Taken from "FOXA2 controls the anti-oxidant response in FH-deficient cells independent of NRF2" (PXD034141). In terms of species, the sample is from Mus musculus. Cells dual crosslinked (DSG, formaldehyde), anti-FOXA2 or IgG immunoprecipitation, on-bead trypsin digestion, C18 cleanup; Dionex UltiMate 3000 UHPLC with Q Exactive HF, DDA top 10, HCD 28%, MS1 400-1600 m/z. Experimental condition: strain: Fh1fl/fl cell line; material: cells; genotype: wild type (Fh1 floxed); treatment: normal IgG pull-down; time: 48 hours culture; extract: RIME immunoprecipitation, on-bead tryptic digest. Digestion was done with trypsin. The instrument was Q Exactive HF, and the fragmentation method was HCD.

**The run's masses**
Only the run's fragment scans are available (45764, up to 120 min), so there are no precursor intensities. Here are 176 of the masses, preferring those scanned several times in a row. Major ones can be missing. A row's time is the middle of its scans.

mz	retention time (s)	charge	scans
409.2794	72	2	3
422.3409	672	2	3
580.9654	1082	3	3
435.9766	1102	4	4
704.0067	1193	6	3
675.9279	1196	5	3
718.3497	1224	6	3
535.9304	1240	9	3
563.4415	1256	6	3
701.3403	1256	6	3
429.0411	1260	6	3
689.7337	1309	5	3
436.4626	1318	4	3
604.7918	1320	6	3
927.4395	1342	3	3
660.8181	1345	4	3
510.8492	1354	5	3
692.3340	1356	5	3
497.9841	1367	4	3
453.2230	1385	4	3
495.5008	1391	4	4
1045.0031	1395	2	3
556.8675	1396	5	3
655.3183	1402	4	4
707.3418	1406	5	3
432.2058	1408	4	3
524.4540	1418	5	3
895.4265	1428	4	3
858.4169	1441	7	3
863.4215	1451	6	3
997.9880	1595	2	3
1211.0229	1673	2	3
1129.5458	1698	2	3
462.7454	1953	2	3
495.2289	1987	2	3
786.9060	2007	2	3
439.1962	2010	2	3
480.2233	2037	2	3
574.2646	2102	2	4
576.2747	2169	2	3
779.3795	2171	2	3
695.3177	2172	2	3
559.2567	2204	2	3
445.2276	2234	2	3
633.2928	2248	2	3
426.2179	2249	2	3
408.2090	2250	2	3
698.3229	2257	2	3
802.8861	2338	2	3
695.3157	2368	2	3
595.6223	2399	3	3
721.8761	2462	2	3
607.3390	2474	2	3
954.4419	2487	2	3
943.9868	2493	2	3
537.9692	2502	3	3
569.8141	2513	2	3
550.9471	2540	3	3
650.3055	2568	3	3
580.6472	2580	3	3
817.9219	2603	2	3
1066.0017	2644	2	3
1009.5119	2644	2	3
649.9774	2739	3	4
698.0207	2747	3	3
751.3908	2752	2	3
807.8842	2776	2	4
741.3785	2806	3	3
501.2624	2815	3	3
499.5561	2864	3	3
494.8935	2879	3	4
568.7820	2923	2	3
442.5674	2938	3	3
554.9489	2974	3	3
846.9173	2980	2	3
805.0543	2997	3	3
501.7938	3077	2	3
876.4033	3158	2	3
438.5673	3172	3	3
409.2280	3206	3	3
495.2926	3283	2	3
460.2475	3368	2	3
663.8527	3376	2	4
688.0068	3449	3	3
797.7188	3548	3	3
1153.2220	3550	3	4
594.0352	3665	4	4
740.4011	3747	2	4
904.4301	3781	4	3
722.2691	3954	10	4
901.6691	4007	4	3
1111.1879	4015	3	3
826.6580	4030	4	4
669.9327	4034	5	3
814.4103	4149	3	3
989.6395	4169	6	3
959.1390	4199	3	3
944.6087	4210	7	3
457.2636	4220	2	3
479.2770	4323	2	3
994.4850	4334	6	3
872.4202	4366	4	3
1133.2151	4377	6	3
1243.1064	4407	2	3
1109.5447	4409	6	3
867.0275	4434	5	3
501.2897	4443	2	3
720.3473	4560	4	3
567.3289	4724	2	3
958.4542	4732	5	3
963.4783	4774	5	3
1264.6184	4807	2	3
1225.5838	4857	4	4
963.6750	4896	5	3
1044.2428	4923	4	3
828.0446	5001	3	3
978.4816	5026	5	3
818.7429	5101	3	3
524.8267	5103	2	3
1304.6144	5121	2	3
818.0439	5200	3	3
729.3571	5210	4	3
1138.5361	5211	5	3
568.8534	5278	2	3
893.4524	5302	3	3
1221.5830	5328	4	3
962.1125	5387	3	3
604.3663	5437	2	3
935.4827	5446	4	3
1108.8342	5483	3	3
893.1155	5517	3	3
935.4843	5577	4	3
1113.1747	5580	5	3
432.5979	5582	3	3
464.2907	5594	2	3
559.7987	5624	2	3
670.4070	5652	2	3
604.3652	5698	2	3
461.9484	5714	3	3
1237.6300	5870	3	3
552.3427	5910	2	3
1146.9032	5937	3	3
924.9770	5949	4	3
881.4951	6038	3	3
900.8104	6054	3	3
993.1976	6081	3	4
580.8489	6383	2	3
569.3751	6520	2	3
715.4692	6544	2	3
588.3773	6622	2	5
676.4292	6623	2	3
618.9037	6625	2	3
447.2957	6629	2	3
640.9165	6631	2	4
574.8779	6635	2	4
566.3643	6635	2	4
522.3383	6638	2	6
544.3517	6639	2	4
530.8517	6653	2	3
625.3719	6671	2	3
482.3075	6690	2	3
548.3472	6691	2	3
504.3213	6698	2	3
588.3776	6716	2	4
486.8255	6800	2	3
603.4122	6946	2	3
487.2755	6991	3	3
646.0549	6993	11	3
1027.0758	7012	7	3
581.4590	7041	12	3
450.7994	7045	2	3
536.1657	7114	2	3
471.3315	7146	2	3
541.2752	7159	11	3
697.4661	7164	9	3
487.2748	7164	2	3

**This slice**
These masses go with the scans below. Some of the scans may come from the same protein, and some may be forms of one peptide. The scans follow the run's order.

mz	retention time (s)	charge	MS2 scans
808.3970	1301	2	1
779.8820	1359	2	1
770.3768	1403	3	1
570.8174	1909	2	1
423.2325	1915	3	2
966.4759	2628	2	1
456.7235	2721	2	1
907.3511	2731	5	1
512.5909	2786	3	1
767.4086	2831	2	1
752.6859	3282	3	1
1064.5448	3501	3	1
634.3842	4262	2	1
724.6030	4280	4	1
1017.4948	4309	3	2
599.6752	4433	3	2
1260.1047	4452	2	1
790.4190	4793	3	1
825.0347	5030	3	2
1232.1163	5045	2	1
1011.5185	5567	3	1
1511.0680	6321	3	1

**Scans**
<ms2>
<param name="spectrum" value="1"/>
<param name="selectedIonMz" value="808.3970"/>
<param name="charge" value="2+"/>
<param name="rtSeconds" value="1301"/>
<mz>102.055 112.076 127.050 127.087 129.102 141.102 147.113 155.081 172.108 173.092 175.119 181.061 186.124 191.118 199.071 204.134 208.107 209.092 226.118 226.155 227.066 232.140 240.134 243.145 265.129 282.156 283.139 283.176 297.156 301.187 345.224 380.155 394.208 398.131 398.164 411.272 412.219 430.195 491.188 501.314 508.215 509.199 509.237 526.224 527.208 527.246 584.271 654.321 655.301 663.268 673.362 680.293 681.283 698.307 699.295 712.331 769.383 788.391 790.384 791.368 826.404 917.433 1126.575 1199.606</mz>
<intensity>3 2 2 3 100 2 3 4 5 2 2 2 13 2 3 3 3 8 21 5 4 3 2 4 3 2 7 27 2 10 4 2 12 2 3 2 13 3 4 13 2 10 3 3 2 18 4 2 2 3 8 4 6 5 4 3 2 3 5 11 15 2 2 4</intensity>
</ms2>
Assigned peaks: 129.102 a2, 283.176 y3-H2O, 186.124 y2-H2O, 412.219 y4-H2O, 301.187 y3, 584.271 y6-NH3, 204.134 y2, 102.055 Imm-E, 398.164 internal NGEP, 712.331 y8-NH3, 147.113 y1, 508.215 b5, 297.156 b4-CH4SO, 654.321 y7-H2O, 655.301 y7-NH3, 240.134 b3-CH4SO
Shortlist:
  GVM(ox)GFPGPKGANGEPGK, 35%
  another sequence or form, 65%
Source protein: Collagen alpha-1(II) chain (Col2a1, P28481), if the peptide is right

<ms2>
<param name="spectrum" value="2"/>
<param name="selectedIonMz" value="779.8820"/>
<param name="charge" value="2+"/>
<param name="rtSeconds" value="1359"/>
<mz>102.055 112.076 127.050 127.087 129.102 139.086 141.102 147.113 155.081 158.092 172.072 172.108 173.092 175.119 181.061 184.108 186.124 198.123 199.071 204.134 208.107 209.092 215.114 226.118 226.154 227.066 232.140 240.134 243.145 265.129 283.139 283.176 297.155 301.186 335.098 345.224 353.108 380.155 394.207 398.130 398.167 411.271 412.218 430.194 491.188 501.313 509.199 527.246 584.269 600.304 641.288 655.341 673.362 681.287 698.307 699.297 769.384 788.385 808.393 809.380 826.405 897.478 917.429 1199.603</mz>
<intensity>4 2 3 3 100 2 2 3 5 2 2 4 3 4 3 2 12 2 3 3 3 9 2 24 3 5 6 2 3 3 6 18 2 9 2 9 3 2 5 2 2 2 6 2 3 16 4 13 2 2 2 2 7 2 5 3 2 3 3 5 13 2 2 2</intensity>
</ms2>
Assigned peaks: 129.102 y1-H2O, 283.176 y3-H2O, 826.405 y9, 186.124 y2-H2O, 301.186 y3, 412.218 y4-H2O, 809.380 y9-NH3, 102.055 Imm-E, 204.134 y2, 808.393 y9-H2O, 147.113 y1, 584.269 y6-NH3, 240.134 b3-CH4SO
Shortlist:
  VM(ox)GFPGKPGANGEPGK, 20%
  VM(ox)GFPGPKGANGEPGK, 15%
  another sequence or form, 65%
The peaks leave doubt about the order of one residue pair.

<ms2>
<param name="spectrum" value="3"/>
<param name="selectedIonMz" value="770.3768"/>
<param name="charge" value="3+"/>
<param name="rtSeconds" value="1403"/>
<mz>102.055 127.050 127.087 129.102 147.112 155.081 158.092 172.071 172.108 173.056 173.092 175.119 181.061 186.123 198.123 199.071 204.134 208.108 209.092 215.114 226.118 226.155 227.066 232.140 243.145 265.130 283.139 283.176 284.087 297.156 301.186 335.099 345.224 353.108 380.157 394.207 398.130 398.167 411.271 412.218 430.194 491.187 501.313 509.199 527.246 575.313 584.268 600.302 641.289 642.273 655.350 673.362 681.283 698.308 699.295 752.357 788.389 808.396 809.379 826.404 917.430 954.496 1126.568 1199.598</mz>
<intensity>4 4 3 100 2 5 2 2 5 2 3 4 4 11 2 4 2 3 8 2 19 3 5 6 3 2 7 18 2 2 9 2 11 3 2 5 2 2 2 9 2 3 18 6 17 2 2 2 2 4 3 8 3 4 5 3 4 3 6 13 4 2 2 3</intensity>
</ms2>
Assigned peaks: 129.102 y1-H2O, 527.246 y10^2+, 698.308 y13^2+, 584.268 y11^2+, 641.289 y12^2+, 147.112 y1, 297.156 y6^2+
Shortlist:
  KIGGDAATTVNNNTPDFGFGGQK, 55%
  another sequence or form, 45%
Source protein: Far upstream element-binding protein 2 (Khsrp, Q3U0V1), if the peptide is right

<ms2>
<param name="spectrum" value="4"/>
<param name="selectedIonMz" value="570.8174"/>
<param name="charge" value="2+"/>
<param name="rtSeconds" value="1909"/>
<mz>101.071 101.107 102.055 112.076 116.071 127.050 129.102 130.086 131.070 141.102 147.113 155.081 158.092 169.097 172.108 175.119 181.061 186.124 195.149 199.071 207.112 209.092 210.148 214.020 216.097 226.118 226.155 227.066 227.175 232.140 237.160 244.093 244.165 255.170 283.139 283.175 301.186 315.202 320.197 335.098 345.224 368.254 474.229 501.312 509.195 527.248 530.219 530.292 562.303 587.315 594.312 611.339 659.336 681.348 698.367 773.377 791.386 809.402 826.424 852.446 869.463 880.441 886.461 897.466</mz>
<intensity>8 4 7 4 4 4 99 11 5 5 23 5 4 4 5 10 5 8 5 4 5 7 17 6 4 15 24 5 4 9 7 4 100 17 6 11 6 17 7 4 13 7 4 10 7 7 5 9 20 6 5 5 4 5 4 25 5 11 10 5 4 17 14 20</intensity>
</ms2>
Assigned peaks: 244.165 y2, 129.102 y1-H2O, 226.155 y2-H2O, 147.113 y1, 562.303 prec-NH3^2+, 897.466 b9, 880.441 b9-NH3, 315.202 y3, 809.402 b8-NH3, 130.086 y1-NH3, 283.175 b3, 826.424 b8, 186.124 b2, 102.055 Imm-E, 169.097 b2-NH3, 101.107 a1
Shortlist:
  KGPEVDISAPK, 99%
Source protein: AHNAK nucleoprotein (Ahnak, E9Q616)

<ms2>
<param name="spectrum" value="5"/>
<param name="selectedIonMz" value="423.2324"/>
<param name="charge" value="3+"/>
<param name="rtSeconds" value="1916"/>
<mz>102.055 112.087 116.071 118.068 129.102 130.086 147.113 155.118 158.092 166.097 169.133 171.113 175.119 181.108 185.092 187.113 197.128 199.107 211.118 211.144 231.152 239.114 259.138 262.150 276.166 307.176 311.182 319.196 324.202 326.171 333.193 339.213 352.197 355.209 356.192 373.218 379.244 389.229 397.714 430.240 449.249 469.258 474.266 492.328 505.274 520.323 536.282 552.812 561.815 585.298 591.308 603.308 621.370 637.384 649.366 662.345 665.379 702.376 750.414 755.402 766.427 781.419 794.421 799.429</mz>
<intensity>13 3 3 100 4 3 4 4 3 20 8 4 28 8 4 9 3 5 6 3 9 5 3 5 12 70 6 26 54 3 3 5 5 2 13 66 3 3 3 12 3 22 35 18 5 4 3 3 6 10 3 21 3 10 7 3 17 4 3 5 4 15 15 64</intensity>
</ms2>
Assigned peaks: no assignments
Shortlist: none found

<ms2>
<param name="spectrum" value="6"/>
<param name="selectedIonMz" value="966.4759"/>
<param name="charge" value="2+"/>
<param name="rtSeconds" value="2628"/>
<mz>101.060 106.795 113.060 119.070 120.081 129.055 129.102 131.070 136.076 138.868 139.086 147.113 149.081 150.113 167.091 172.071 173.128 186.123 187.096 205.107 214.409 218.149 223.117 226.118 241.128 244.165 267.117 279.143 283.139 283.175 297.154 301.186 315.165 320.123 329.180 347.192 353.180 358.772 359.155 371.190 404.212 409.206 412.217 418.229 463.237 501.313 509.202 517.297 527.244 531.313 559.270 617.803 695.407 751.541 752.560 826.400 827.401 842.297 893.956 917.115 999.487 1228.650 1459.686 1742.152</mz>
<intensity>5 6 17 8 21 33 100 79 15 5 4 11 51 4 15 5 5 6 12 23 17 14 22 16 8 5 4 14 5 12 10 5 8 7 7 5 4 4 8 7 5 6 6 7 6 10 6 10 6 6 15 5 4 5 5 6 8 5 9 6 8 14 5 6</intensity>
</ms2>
Assigned peaks: 129.102 y1-H2O, 120.081 Imm-F, 283.175 b3, 147.113 y1, 412.217 y4-H2O, 186.123 b2, 301.186 y3, 244.165 y2
Shortlist:
  KGPQISAPSM(ox)DFNLEGPK, 45%
  another sequence or form, 55%
Source protein: AHNAK nucleoprotein (Ahnak, E9Q616), if the peptide is right

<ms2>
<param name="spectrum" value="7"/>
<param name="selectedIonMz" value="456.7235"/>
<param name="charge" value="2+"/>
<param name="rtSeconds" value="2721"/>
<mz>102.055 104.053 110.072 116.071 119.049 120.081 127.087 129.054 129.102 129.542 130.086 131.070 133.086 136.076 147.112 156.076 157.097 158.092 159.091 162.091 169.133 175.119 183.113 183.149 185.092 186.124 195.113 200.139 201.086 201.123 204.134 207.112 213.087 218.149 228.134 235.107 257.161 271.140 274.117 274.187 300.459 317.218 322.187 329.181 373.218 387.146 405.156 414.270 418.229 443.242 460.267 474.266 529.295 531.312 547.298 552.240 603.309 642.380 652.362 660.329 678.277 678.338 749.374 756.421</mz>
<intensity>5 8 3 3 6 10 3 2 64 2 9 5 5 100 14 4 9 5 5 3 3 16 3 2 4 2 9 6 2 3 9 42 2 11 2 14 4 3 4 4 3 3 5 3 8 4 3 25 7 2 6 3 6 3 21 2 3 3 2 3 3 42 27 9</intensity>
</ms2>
Assigned peaks: 136.076 Imm-Y, 207.112 a2, 678.338 y5, 749.374 y6, 547.298 y4, 175.119 y1, 235.107 b2, 104.053 Imm-M, 460.267 y3, 158.092 y1-NH3, 159.091 Imm-W, 257.161 y2-NH3, 274.117 internal SW, 387.146 internal MSW-H2O, 274.187 y2, 405.156 internal MSW, 660.329 y5-H2O, 443.242 y3-NH3
Shortlist:
  YAMSWVR, 99%
Source protein: Ig heavy chain V region 914 (P18527)
Probable second peptide in the scan: GVNLDPLGK [z=2] - 147.112 y1, 157.097 b2, 204.134 y2, 271.140 b3, 317.218 y3, 414.270 y4, 529.295 y5, 642.380 y6, 756.421 y7

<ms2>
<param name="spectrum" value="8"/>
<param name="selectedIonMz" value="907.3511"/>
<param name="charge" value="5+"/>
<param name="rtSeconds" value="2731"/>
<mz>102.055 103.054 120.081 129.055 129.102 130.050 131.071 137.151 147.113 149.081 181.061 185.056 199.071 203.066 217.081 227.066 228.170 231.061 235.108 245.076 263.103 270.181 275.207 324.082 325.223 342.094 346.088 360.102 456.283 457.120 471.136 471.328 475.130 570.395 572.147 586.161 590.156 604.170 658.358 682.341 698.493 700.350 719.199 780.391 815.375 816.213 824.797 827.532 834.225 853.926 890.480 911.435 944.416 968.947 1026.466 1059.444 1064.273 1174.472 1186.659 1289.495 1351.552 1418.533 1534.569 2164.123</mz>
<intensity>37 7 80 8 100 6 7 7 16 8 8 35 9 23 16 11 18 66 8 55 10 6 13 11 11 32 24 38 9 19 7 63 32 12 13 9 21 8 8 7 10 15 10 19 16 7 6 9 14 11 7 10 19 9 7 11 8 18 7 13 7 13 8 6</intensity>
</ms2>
Assigned peaks: 129.102 y1-H2O, 120.081 Imm-F, 471.328 y4, 360.102 internal DED, 102.055 Imm-E, 342.094 internal DED-H2O, 475.130 internal DEDD, 346.088 internal DDD, 780.391 y13^2+, 944.416 b8, 228.170 b2, 1174.472 b10, 147.113 y1, 815.375 b7, 700.350 b6, 1289.495 b11, 1418.533 b12, 275.207 y2, 570.395 y5, 853.926 y14^2+, 1059.444 b9, 325.223 internal KVP, 698.493 y6, 911.435 y15^2+, 456.283 b4, 827.532 y7, 968.947 y16^2+, 658.358 y11^2+, 682.341 b6-H2O, 1026.466 y17^2+, 1186.659 y10, 824.797 b14^2+
Shortlist:
  VKLDEDDEDDDEDDEDDEDDDDDDFDEEETEEKVPVKK, 99%
Source protein: Nucleophosmin (Npm1, Q61937)

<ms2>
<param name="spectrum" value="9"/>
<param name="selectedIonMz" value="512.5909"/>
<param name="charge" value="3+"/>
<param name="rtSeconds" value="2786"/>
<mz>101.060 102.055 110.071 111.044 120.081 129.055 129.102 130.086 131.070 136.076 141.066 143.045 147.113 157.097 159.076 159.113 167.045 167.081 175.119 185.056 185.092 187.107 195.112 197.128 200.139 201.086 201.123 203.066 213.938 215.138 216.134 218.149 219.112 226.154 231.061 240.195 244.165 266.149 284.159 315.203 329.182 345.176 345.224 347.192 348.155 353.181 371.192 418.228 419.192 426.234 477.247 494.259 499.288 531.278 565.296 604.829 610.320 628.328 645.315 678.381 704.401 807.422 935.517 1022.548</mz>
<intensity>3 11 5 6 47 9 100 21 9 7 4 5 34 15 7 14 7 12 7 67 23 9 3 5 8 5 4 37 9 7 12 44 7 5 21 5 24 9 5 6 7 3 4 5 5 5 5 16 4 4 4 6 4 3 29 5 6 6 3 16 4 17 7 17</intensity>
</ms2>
Assigned peaks: 129.102 y1-H2O, 120.081 Imm-F, 218.149 y2, 203.066 a2, 147.113 y1, 565.296 y5, 130.086 y1-NH3, 231.061 b2, 807.422 y7, 1022.548 y9, 418.228 y4, 678.381 y6, 102.055 Imm-E, 266.149 internal PSV-H2O, 200.139 y2-H2O, 329.182 y3-H2O, 935.517 y8, 315.203 internal VSK, 628.328 internal PSVSKE, 347.192 y3, 284.159 internal PSV, 371.192 internal PSVS, 604.829 y11^2+, 348.155 internal FAE, 201.123 y2-NH3, 499.288 internal PSVSK, 419.192 internal FAEA, 345.176 internal SKE
Shortlist:
  DDPSVSKEIFAEAK, 75%
  another sequence or form, 25%

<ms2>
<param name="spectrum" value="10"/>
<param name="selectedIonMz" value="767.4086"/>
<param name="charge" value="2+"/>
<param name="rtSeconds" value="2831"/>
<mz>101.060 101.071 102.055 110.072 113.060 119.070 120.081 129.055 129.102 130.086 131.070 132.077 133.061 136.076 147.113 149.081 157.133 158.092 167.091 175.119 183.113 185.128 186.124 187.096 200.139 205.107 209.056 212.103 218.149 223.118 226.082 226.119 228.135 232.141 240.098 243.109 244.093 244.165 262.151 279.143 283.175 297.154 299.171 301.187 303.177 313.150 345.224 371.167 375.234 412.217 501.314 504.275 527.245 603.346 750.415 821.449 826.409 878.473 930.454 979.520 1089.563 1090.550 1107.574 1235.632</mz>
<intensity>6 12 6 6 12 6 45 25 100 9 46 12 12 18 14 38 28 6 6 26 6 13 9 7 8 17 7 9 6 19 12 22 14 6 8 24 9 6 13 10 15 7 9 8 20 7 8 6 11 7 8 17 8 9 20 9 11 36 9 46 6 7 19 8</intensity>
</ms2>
Assigned peaks: 979.520 y9, 120.081 Imm-F, 878.473 y8, 157.133 a2, 175.119 y1, 750.415 y6, 1107.574 y10, 504.275 y4, 262.151 y2, 185.128 b2, 101.071 Imm-Q, 375.234 y3, 821.449 y7, 299.171 b3, 603.346 y5, 1235.632 y11, 1090.550 y10-NH3, 371.167 internal NQQ, 102.055 Imm-E, 1089.563 y10-H2O, 158.092 y1-NH3
Shortlist:
  AINQQTGAFVEISR, 99%
Source protein: Far upstream element-binding protein 2 (Khsrp, Q3U0V1)

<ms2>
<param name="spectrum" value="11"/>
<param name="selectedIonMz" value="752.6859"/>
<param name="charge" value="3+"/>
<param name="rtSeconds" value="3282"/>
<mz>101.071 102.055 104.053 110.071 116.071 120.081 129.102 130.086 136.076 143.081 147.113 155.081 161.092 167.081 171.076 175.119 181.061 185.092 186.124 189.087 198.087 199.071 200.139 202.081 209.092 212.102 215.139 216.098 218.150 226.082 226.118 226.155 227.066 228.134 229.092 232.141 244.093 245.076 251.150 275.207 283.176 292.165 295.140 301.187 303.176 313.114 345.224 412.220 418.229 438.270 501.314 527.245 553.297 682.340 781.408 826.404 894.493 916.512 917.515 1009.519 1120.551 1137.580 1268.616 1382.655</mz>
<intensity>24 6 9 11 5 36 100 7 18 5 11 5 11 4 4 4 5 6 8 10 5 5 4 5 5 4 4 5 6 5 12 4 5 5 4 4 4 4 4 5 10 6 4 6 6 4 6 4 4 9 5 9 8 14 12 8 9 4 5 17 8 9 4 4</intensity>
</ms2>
Assigned peaks: 129.102 y1-H2O, 101.071 Imm-Q, 136.076 Imm-Y, 1009.519 y8, 682.340 y5, 781.408 y6, 147.113 y1, 161.092 a2, 189.087 b2, 104.053 Imm-M, 894.493 y7, 1137.580 y9, 438.270 y3, 553.297 y4, 1120.551 y9-NH3, 130.086 y1-NH3, 102.055 Imm-E, 275.207 y2, 1268.616 y10, 171.076 b2-H2O, 1382.655 y11
Shortlist:
  TSQNSELNNMQDLVEDYKK, 99%
Source protein: Keratin, type II cytoskeletal 2 epidermal (KRT2, P35908, Homo sapiens) (or a close relative), a common contaminant

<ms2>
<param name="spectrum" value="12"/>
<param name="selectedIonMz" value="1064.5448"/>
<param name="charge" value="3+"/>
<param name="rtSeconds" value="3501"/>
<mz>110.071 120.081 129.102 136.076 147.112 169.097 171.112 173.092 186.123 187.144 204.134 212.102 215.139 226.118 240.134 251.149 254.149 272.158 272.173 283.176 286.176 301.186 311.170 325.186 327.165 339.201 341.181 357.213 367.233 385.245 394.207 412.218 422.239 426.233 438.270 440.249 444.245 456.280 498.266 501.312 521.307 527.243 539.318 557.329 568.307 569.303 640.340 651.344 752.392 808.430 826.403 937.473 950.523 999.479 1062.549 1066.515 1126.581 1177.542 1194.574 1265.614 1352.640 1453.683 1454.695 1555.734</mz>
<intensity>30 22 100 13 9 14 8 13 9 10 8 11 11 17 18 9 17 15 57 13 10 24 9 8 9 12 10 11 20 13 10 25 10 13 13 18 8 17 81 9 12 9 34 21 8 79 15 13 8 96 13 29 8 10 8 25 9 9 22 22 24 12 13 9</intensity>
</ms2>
Assigned peaks: 808.430 y8, 498.266 y4, 569.303 y5, 272.173 y2, 539.318 b6-H2O, 937.473 y9, 1066.515 y10, 412.218 internal PATAA, 1352.640 y13, 1194.574 y11, 1265.614 y12, 557.329 b6, 367.233 b4-H2O, 240.134 internal AAP, 254.149 b3-H2O, 456.280 b5, 640.340 y6, 272.158 b3, 169.097 internal PA, 426.233 internal PAAVS, 438.270 b5-H2O, 385.245 b4, 1454.695 y14 isotope, 173.092 internal AT, 339.201 internal PAAV, 1453.683 y14, 215.139 internal TI, 286.176 internal TIA, 341.181 internal ATPA, 187.144 internal TI-CO, 311.170 internal AAPA, 1177.542 y11-NH3, 950.523 b11-H2O, 171.112 b2
Shortlist:
  AVTIATPATAAPAAVSAATTTSAQEEPAAAPEPR with an M+1 precursor, 90%
Source protein: Serine/arginine repetitive matrix protein 1 (Srrm1, Q52KI8)

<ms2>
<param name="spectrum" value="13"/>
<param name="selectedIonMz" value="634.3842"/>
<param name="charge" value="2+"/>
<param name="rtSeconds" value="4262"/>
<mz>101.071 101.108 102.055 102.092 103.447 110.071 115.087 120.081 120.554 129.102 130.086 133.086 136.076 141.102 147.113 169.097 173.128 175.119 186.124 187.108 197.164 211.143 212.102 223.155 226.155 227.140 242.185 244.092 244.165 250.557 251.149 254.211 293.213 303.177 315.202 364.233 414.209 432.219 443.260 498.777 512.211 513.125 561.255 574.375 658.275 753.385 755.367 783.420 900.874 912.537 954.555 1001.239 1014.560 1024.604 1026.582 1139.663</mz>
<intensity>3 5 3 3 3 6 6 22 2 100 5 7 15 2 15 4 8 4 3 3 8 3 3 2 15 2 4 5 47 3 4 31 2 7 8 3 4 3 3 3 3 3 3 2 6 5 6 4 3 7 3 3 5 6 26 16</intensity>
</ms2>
Assigned peaks: 129.102 y1-H2O, 244.165 y2, 1026.582 y9, 1139.663 y10, 147.113 y1, 226.155 y2-H2O, 315.202 y3, 1024.604 b9, 101.108 a1, 130.086 y1-NH3, 242.185 b2, 227.140 y2-NH3
Shortlist:
  KLVN(deam)RLQ(deam)VAPK, 90%
Source protein: Uncharacterized protein KIAA2013 (Kiaa2013, Q91X21)

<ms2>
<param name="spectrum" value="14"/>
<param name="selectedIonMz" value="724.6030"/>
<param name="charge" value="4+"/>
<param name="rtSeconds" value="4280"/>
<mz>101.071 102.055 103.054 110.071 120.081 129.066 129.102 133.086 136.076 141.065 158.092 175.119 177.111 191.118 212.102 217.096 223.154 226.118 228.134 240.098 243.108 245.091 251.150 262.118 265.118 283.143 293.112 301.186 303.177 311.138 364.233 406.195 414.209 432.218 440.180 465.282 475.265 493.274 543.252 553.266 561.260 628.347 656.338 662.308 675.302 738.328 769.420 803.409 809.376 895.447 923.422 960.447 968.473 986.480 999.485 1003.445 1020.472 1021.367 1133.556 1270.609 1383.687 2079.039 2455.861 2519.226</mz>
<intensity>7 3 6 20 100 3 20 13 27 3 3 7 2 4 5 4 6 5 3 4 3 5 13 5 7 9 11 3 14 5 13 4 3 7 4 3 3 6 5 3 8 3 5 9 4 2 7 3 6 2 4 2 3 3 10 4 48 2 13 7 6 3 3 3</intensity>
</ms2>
Assigned peaks: 120.081 Imm-F, 1020.472 y8, 136.076 Imm-Y, 110.071 Imm-H, 303.177 y2, 251.150 internal LH, 1133.556 y9, 364.233 internal ILH, 293.112 internal YE, 283.143 internal FY-CO, 662.308 y5, 561.260 y4, 175.119 y1, 432.218 y3, 265.118 internal YE-CO, 101.071 Imm-Q, 809.376 y6, 1383.687 y11, 223.154 internal LH-CO, 493.274 internal EILH, 212.102 internal PN, 543.252 y4-H2O, 311.138 internal FY, 262.118 b2, 245.091 b2-NH3, 406.195 internal YEI, 923.422 y7, 440.180 internal FYE, 1003.445 y8-NH3, 102.055 Imm-E, 968.473 y15^2+, 414.209 y3-H2O, 158.092 y1-NH3, 553.266 internal FYEI, 243.108 internal QN, 960.447 b8
Shortlist:
  FNKEQQNAFYEILHLPNFTEEQR, 75%
  another sequence or form, 25%

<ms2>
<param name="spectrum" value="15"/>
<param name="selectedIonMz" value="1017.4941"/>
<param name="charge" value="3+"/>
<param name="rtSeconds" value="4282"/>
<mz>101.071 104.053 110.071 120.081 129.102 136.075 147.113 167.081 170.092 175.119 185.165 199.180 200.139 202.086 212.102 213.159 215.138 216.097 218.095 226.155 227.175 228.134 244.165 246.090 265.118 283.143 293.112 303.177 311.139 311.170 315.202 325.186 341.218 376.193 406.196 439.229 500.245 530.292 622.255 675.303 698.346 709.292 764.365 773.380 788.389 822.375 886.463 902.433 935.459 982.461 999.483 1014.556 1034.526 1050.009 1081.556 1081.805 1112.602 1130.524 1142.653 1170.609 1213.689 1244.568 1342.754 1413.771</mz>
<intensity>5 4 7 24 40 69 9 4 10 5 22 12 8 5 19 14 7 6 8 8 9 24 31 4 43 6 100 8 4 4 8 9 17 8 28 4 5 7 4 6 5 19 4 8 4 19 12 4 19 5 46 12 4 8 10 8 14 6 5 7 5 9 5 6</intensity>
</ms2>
Assigned peaks: 136.075 Imm-Y, 999.483 b18-H2O^2+, 185.165 a2, 822.375 y7, 935.459 y8, 709.292 y6, 213.159 b2, 376.193 y3, 110.071 Imm-H, 101.071 Imm-Q, 175.119 y1, 104.053 Imm-M, 622.255 y5, 1034.526 y9
Shortlist:
  VLYDAEISQIHQ(deam)SVTDTNVILSMDNSR with an M+1 precursor, 40%
  VLYDAEISQ(deam)IHQSVTDTNVILSMDNSR with an M+1 precursor, 30%
  VLYDAEISQIHQ(deam)SVTDTN(deam)VILSMDNSR, 10%
  VLYDAEISQ(deam)IHQSVTDTN(deam)VILSMDNSR, 5%
  another sequence or form, 15%
Source protein: Keratin, type II cytoskeletal 2 epidermal (KRT2, P35908, Homo sapiens) (or a close relative), a common contaminant

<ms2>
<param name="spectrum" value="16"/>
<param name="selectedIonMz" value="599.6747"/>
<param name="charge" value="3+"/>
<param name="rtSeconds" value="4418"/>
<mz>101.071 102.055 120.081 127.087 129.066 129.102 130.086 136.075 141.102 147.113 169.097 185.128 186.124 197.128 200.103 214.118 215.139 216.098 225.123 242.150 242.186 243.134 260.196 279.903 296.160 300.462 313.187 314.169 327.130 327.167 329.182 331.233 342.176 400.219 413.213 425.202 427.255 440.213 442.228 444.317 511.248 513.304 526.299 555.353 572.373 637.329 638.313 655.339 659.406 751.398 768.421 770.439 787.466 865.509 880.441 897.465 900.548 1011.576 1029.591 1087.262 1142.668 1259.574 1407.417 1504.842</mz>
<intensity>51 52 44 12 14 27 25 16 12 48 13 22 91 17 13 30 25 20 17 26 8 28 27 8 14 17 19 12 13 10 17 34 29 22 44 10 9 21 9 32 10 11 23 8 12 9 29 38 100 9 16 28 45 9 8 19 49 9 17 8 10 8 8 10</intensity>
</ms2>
Assigned peaks: 659.406 y6, 186.124 a2, 102.055 Imm-E, 101.071 Imm-Q, 900.548 y8, 147.113 y1, 787.466 y7, 413.213 b4, 655.339 b6, 331.233 y3, 444.317 y4, 214.118 b2, 342.176 b3, 638.313 b6-NH3, 770.439 y7-NH3, 243.134 internal LE, 260.196 y2, 129.102 y1-H2O, 242.150 internal LQ, 130.086 y1-NH3, 215.139 internal LE-CO, 526.299 b5, 400.219 internal SQLA, 185.128 internal AL, 216.098 internal QS, 897.465 b8, 313.187 internal QAL, 329.182 internal LQS, 225.123 internal LE-H2O, 1029.591 y9, 768.421 b7, 296.160 internal ALE-H2O, 200.103 internal QA, 572.373 y5, 314.169 internal ALE, 1142.668 y10, 637.329 b6-H2O, 427.255 internal ALEI, 1011.576 y9-H2O, 751.398 b7-NH3, 442.228 internal QALE, 555.353 y5-NH3, 242.186 y2-H2O, 880.441 b8-NH3
Shortlist:
  NVQALEIELQSQLALK, 99%
Source protein: Keratin, type I cytoskeletal 10 (KRT10, P13645, Homo sapiens) (or a close relative), a common contaminant

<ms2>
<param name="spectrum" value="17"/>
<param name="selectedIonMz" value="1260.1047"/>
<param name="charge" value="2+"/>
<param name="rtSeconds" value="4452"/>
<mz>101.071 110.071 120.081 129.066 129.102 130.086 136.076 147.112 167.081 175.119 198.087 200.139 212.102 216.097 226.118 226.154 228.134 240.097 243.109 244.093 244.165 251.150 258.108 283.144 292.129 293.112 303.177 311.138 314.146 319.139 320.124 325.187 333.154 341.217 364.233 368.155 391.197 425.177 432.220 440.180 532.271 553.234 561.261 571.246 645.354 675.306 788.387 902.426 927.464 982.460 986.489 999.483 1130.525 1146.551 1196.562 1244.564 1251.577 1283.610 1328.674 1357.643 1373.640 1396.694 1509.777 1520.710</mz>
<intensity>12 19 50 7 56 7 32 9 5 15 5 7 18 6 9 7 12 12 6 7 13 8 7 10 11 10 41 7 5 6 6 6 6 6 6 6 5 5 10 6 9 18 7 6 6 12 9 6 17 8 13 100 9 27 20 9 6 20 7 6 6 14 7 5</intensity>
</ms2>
Assigned peaks: 999.483 y8, 120.081 Imm-F, 303.177 y2, 136.076 Imm-Y, 1146.551 y9, 1283.610 y10, 110.071 Imm-H, 553.234 b5-H2O, 212.102 internal PN, 175.119 y1, 1396.694 y11, 101.071 Imm-Q, 228.134 internal NL, 240.097 b2-H2O, 675.306 y5, 293.112 internal YE, 283.144 internal FY-CO, 432.220 y3, 788.387 y6, 982.460 y8-NH3, 251.150 internal LH, 561.261 y4, 258.108 b2, 244.093 internal NE, 1509.777 y12, 311.138 internal FY, 200.139 internal NL-CO, 243.109 internal QN, 571.246 b5, 325.187 internal PNL, 216.097 internal NE-CO, 1373.640 b11, 902.426 y7, 1251.577 prec-NH3^2+, 364.233 internal ILH, 333.154 internal NAF, 440.180 internal FYE, 368.155 b3-H2O, 1520.710 b12, 314.146 internal QNA
Shortlist:
  EQQNAFYEILHFPNLNEEQR, 75%
  another sequence or form, 25%

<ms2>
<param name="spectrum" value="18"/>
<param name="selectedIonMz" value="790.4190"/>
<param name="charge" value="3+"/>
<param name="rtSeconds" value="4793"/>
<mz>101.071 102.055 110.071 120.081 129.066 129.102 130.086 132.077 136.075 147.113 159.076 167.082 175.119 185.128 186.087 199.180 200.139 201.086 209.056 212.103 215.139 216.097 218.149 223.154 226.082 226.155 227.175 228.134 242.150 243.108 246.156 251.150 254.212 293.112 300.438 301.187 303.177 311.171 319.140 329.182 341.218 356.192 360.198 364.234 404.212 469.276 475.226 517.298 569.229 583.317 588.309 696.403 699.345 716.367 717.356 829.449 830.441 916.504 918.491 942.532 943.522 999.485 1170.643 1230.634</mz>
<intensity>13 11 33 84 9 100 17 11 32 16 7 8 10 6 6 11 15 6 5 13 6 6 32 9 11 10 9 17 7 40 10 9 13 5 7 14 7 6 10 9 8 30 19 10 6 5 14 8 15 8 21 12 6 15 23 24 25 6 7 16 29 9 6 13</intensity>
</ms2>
Assigned peaks: 243.108 b2, 356.192 b3, 829.449 y7, 588.309 y5, 360.198 y3, 942.532 y8, 716.367 y6, 475.226 y4, 101.071 Imm-Q, 696.403 b6, 226.082 b2-NH3, 246.156 y2, 175.119 y1, 329.182 internal NLT, 583.317 b5, 341.218 internal ILN, 311.171 internal NLT-H2O, 699.345 y6-NH3, 469.276 b4
Shortlist:
  NQILNLTTDN(deam)ANILLQIDNAR with an M+1 precursor, 35%
  NQILNLTTDN(deam)AN(deam)ILLQIDNAR, 30%
  NQILNLTTDNANILLQ(deam)IDNAR with an M+1 precursor, 20%
  another sequence or form, 15%
Source protein: Keratin, type I cytoskeletal 10 (KRT10, P13645, Homo sapiens) (or a close relative), a common contaminant

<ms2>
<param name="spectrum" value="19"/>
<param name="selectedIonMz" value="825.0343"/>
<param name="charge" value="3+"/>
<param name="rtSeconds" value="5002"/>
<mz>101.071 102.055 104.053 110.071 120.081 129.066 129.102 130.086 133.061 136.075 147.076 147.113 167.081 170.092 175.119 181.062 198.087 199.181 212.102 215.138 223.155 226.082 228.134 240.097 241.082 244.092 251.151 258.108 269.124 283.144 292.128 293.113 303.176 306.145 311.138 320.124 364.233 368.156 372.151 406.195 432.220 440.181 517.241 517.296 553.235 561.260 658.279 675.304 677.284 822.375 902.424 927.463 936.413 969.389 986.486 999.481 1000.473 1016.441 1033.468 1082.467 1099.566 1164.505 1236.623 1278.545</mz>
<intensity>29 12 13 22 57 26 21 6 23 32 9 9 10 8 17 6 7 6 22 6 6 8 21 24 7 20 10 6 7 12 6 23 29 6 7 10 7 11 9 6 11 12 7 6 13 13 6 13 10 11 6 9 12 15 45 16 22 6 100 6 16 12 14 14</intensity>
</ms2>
Assigned peaks: 1033.468 y8, 120.081 Imm-F, 136.075 Imm-Y, 101.071 Imm-Q, 303.176 y2, 240.097 internal EQ-H2O, 293.113 internal YE, 212.102 internal PN, 228.134 internal LN, 244.092 b2, 175.119 y1, 969.389 b8, 1278.545 y10, 675.304 y5, 104.053 Imm-M, 561.260 y4, 440.181 internal FYE, 283.144 internal FY-CO, 102.055 Imm-E, 1164.505 y9, 936.413 y7, 822.375 y6, 432.220 y3, 677.284 b6, 372.151 b3, 226.082 b2-H2O, 311.138 internal FY, 517.241 y8^2+, 306.145 internal SAF, 658.279 y5-NH3, 1082.467 b9, 406.195 internal YEI, 1016.441 y8-NH3, 258.108 internal EQ
Shortlist:
  DQQSAFYEILNMPNFNEEQR, 75%
  another sequence or form, 25%

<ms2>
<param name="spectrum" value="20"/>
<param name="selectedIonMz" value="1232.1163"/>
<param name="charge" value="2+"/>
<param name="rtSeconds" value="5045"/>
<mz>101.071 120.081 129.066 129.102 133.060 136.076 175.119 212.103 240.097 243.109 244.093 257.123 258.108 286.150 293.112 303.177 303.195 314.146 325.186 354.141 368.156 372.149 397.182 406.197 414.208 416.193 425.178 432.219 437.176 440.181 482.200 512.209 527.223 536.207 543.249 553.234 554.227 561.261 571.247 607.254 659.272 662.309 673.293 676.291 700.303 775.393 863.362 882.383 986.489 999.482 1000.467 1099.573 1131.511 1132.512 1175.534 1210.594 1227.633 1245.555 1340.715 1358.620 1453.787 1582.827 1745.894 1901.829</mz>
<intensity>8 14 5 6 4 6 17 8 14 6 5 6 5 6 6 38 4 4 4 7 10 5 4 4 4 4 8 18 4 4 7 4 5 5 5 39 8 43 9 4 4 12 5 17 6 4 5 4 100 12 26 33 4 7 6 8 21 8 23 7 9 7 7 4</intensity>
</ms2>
Assigned peaks: 986.489 y8, 561.261 y4, 553.234 b5-H2O, 303.177 y2, 1099.573 y9, 1340.715 y11, 1227.633 y10, 432.219 y3, 175.119 y1, 120.081 Imm-F, 240.097 b2-H2O, 662.309 y5, 368.156 b3-H2O, 1453.787 y12, 571.247 b5, 101.071 Imm-Q, 212.103 internal PN, 1210.594 y10-NH3, 482.200 b4-H2O, 1745.894 y14, 136.076 Imm-Y, 293.112 internal YE, 257.123 internal QQ, 700.303 b6-H2O, 286.150 y2-NH3, 243.109 internal QN, 543.249 y4-H2O, 863.362 b7-H2O, 258.108 b2, 440.181 internal FYE, 414.208 y3-H2O, 314.146 internal QNA, 775.393 y6, 406.197 internal YEI, 325.186 internal LPN
Shortlist:
  EQQNAFYEILQLPNLTEEQR, 75%
  another sequence or form, 25%

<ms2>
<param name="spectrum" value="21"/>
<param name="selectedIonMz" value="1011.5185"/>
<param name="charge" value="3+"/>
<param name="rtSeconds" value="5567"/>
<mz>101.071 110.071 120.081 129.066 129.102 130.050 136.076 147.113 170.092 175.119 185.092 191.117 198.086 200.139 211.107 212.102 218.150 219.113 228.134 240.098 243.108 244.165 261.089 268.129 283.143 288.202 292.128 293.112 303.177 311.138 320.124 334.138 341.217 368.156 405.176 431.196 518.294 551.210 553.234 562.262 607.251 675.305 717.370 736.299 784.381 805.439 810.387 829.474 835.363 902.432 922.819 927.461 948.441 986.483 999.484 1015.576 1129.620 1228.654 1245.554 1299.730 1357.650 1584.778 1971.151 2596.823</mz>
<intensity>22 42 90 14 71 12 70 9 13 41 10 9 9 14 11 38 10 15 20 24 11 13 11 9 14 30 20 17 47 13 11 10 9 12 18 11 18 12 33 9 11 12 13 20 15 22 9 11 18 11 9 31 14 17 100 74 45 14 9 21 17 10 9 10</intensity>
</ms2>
Assigned peaks: 120.081 Imm-F, 1015.576 y9, 1129.620 y10, 175.119 y1, 288.202 y2, 805.439 y7, 1299.730 y12, 736.299 b7, 518.294 y4, 835.363 b8, 405.176 b4, 219.113 b2, 948.441 b9, 431.196 internal AMEV, 607.251 b6, 334.138 internal FAD, 191.117 a2
Shortlist:
  AFADAMEVIPSTLAEN(deam)AGLNPISTVTELR with an M+1 precursor, 90%
Source protein: T-complex protein 1 subunit delta (Cct4, P80315)

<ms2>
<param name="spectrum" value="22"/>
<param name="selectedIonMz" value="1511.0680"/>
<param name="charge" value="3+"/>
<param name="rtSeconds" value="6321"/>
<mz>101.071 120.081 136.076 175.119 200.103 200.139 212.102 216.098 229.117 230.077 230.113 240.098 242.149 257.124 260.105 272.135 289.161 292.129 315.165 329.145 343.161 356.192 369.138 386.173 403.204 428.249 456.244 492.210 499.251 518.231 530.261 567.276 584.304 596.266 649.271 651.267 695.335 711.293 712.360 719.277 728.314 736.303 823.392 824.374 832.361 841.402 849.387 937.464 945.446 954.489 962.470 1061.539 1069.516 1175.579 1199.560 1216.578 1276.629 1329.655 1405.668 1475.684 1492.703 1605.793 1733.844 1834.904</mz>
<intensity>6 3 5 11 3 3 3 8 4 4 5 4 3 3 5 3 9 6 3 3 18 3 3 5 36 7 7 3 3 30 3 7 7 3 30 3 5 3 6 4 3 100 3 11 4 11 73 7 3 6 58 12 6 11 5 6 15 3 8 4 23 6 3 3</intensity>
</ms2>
Assigned peaks: 736.303 y6, 849.387 y7, 962.470 y8, 403.204 y3, 649.271 y5, 518.231 y4, 1276.629 y11, 1061.539 y9, 1175.579 y10, 175.119 y1, 289.161 y2, 216.098 internal SQ, 428.249 internal LSQV, 101.071 Imm-Q, 230.113 internal TQ, 386.173 y3-NH3, 832.361 y7-NH3, 229.117 internal ID, 230.077 internal DN, 719.277 y6-NH3, 356.192 internal QVQ, 242.149 internal LQ, 120.081 Imm-F, 315.165 internal SQV, 257.124 internal QQ, 212.102 internal TQ-H2O, 945.446 y8-NH3, 272.135 y2-NH3
Shortlist:
  VDSLTQEIDFLQQLFEM(ox)ELSQVQTNVSDTNVILSMDNNR with an M+1 precursor, 70%
  VDSLTQEIDFLQQLFEM(ox)ELSQVQTN(deam)VSDTNVILSMDNNR, 10%
  another sequence or form, 20%
The 1 Da shift has two readings: isotope or deamidation.
Source protein: Keratin, type II cytoskeletal 79 (Krt79, Q8VED5) (or a close relative), a common contaminant, if the peptide is right

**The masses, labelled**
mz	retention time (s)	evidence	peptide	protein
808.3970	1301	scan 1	GVM(ox)GFPGPKGANGEPGK (only a guess)	Col2a1, if the peptide is right
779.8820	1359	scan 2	VM(ox)GFPGKPGANGEPGK (only a guess)	-
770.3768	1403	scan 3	KIGGDAATTVNNNTPDFGFGGQK (uncertain)	Khsrp, if the peptide is right
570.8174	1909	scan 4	KGPEVDISAPK	Ahnak
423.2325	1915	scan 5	no label	-
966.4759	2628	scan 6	KGPQISAPSM(ox)DFNLEGPK (only a guess)	Ahnak, if the peptide is right
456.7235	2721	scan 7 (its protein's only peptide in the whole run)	YAMSWVR	Ig heavy chain V region 914 (P18527) (rests on one peptide)
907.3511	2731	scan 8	VKLDEDDEDDDEDDEDDEDDDDDDFDEEETEEKVPVKK	Npm1
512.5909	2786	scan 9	DDPSVSKEIFAEAK (uncertain)	-
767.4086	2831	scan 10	AINQQTGAFVEISR	Khsrp
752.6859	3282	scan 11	TSQNSELNNMQDLVEDYKK	KRT2 of Homo sapiens (or a close relative), a contaminant
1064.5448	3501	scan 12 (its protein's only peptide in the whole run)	AVTIATPATAAPAAVSAATTTSAQEEPAAAPEPR with an M+1 precursor	Srrm1 (rests on one peptide)
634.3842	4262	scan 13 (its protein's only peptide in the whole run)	KLVN(deam)RLQ(deam)VAPK	Kiaa2013 (rests on one peptide)
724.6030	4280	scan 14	FNKEQQNAFYEILHLPNFTEEQR (uncertain)	-
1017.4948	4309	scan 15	VLYDAEISQIHQ(deam)SVTDTNVILSMDNSR with an M+1 precursor (modification uncertain)	KRT2 of Homo sapiens (or a close relative), a contaminant
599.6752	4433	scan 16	NVQALEIELQSQLALK	KRT10 of Homo sapiens (or a close relative), a contaminant
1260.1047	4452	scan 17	EQQNAFYEILHFPNLNEEQR (uncertain)	-
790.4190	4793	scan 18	NQILNLTTDN(deam)ANILLQIDNAR with an M+1 precursor (modification uncertain)	KRT10 of Homo sapiens (or a close relative), a contaminant
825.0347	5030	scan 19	DQQSAFYEILNMPNFNEEQR (uncertain)	-
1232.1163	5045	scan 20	EQQNAFYEILQLPNLTEEQR (uncertain)	-
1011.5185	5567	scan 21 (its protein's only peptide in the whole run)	AFADAMEVIPSTLAEN(deam)AGLNPISTVTELR with an M+1 precursor	Cct4 (rests on one peptide)
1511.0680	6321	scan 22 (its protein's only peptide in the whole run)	VDSLTQEIDFLQQLFEM(ox)ELSQVQTNVSDTNVILSMDNNR with an M+1 precursor (uncertain)	Krt79 (or a close relative), a contaminant, if the peptide is right (rests on one peptide)

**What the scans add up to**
- Scans 11 and 15: 2 peptides of Keratin, type II cytoskeletal 2 epidermal (KRT2, P35908, Homo sapiens), a common contaminant. These scans cover residues 248-266 and 315-341 of its 639 residues.
- Scans 16 and 18: 2 peptides of Keratin, type I cytoskeletal 10 (KRT10, P13645, Homo sapiens), a common contaminant. These scans cover residues 208-228 and 371-386 of its 584 residues.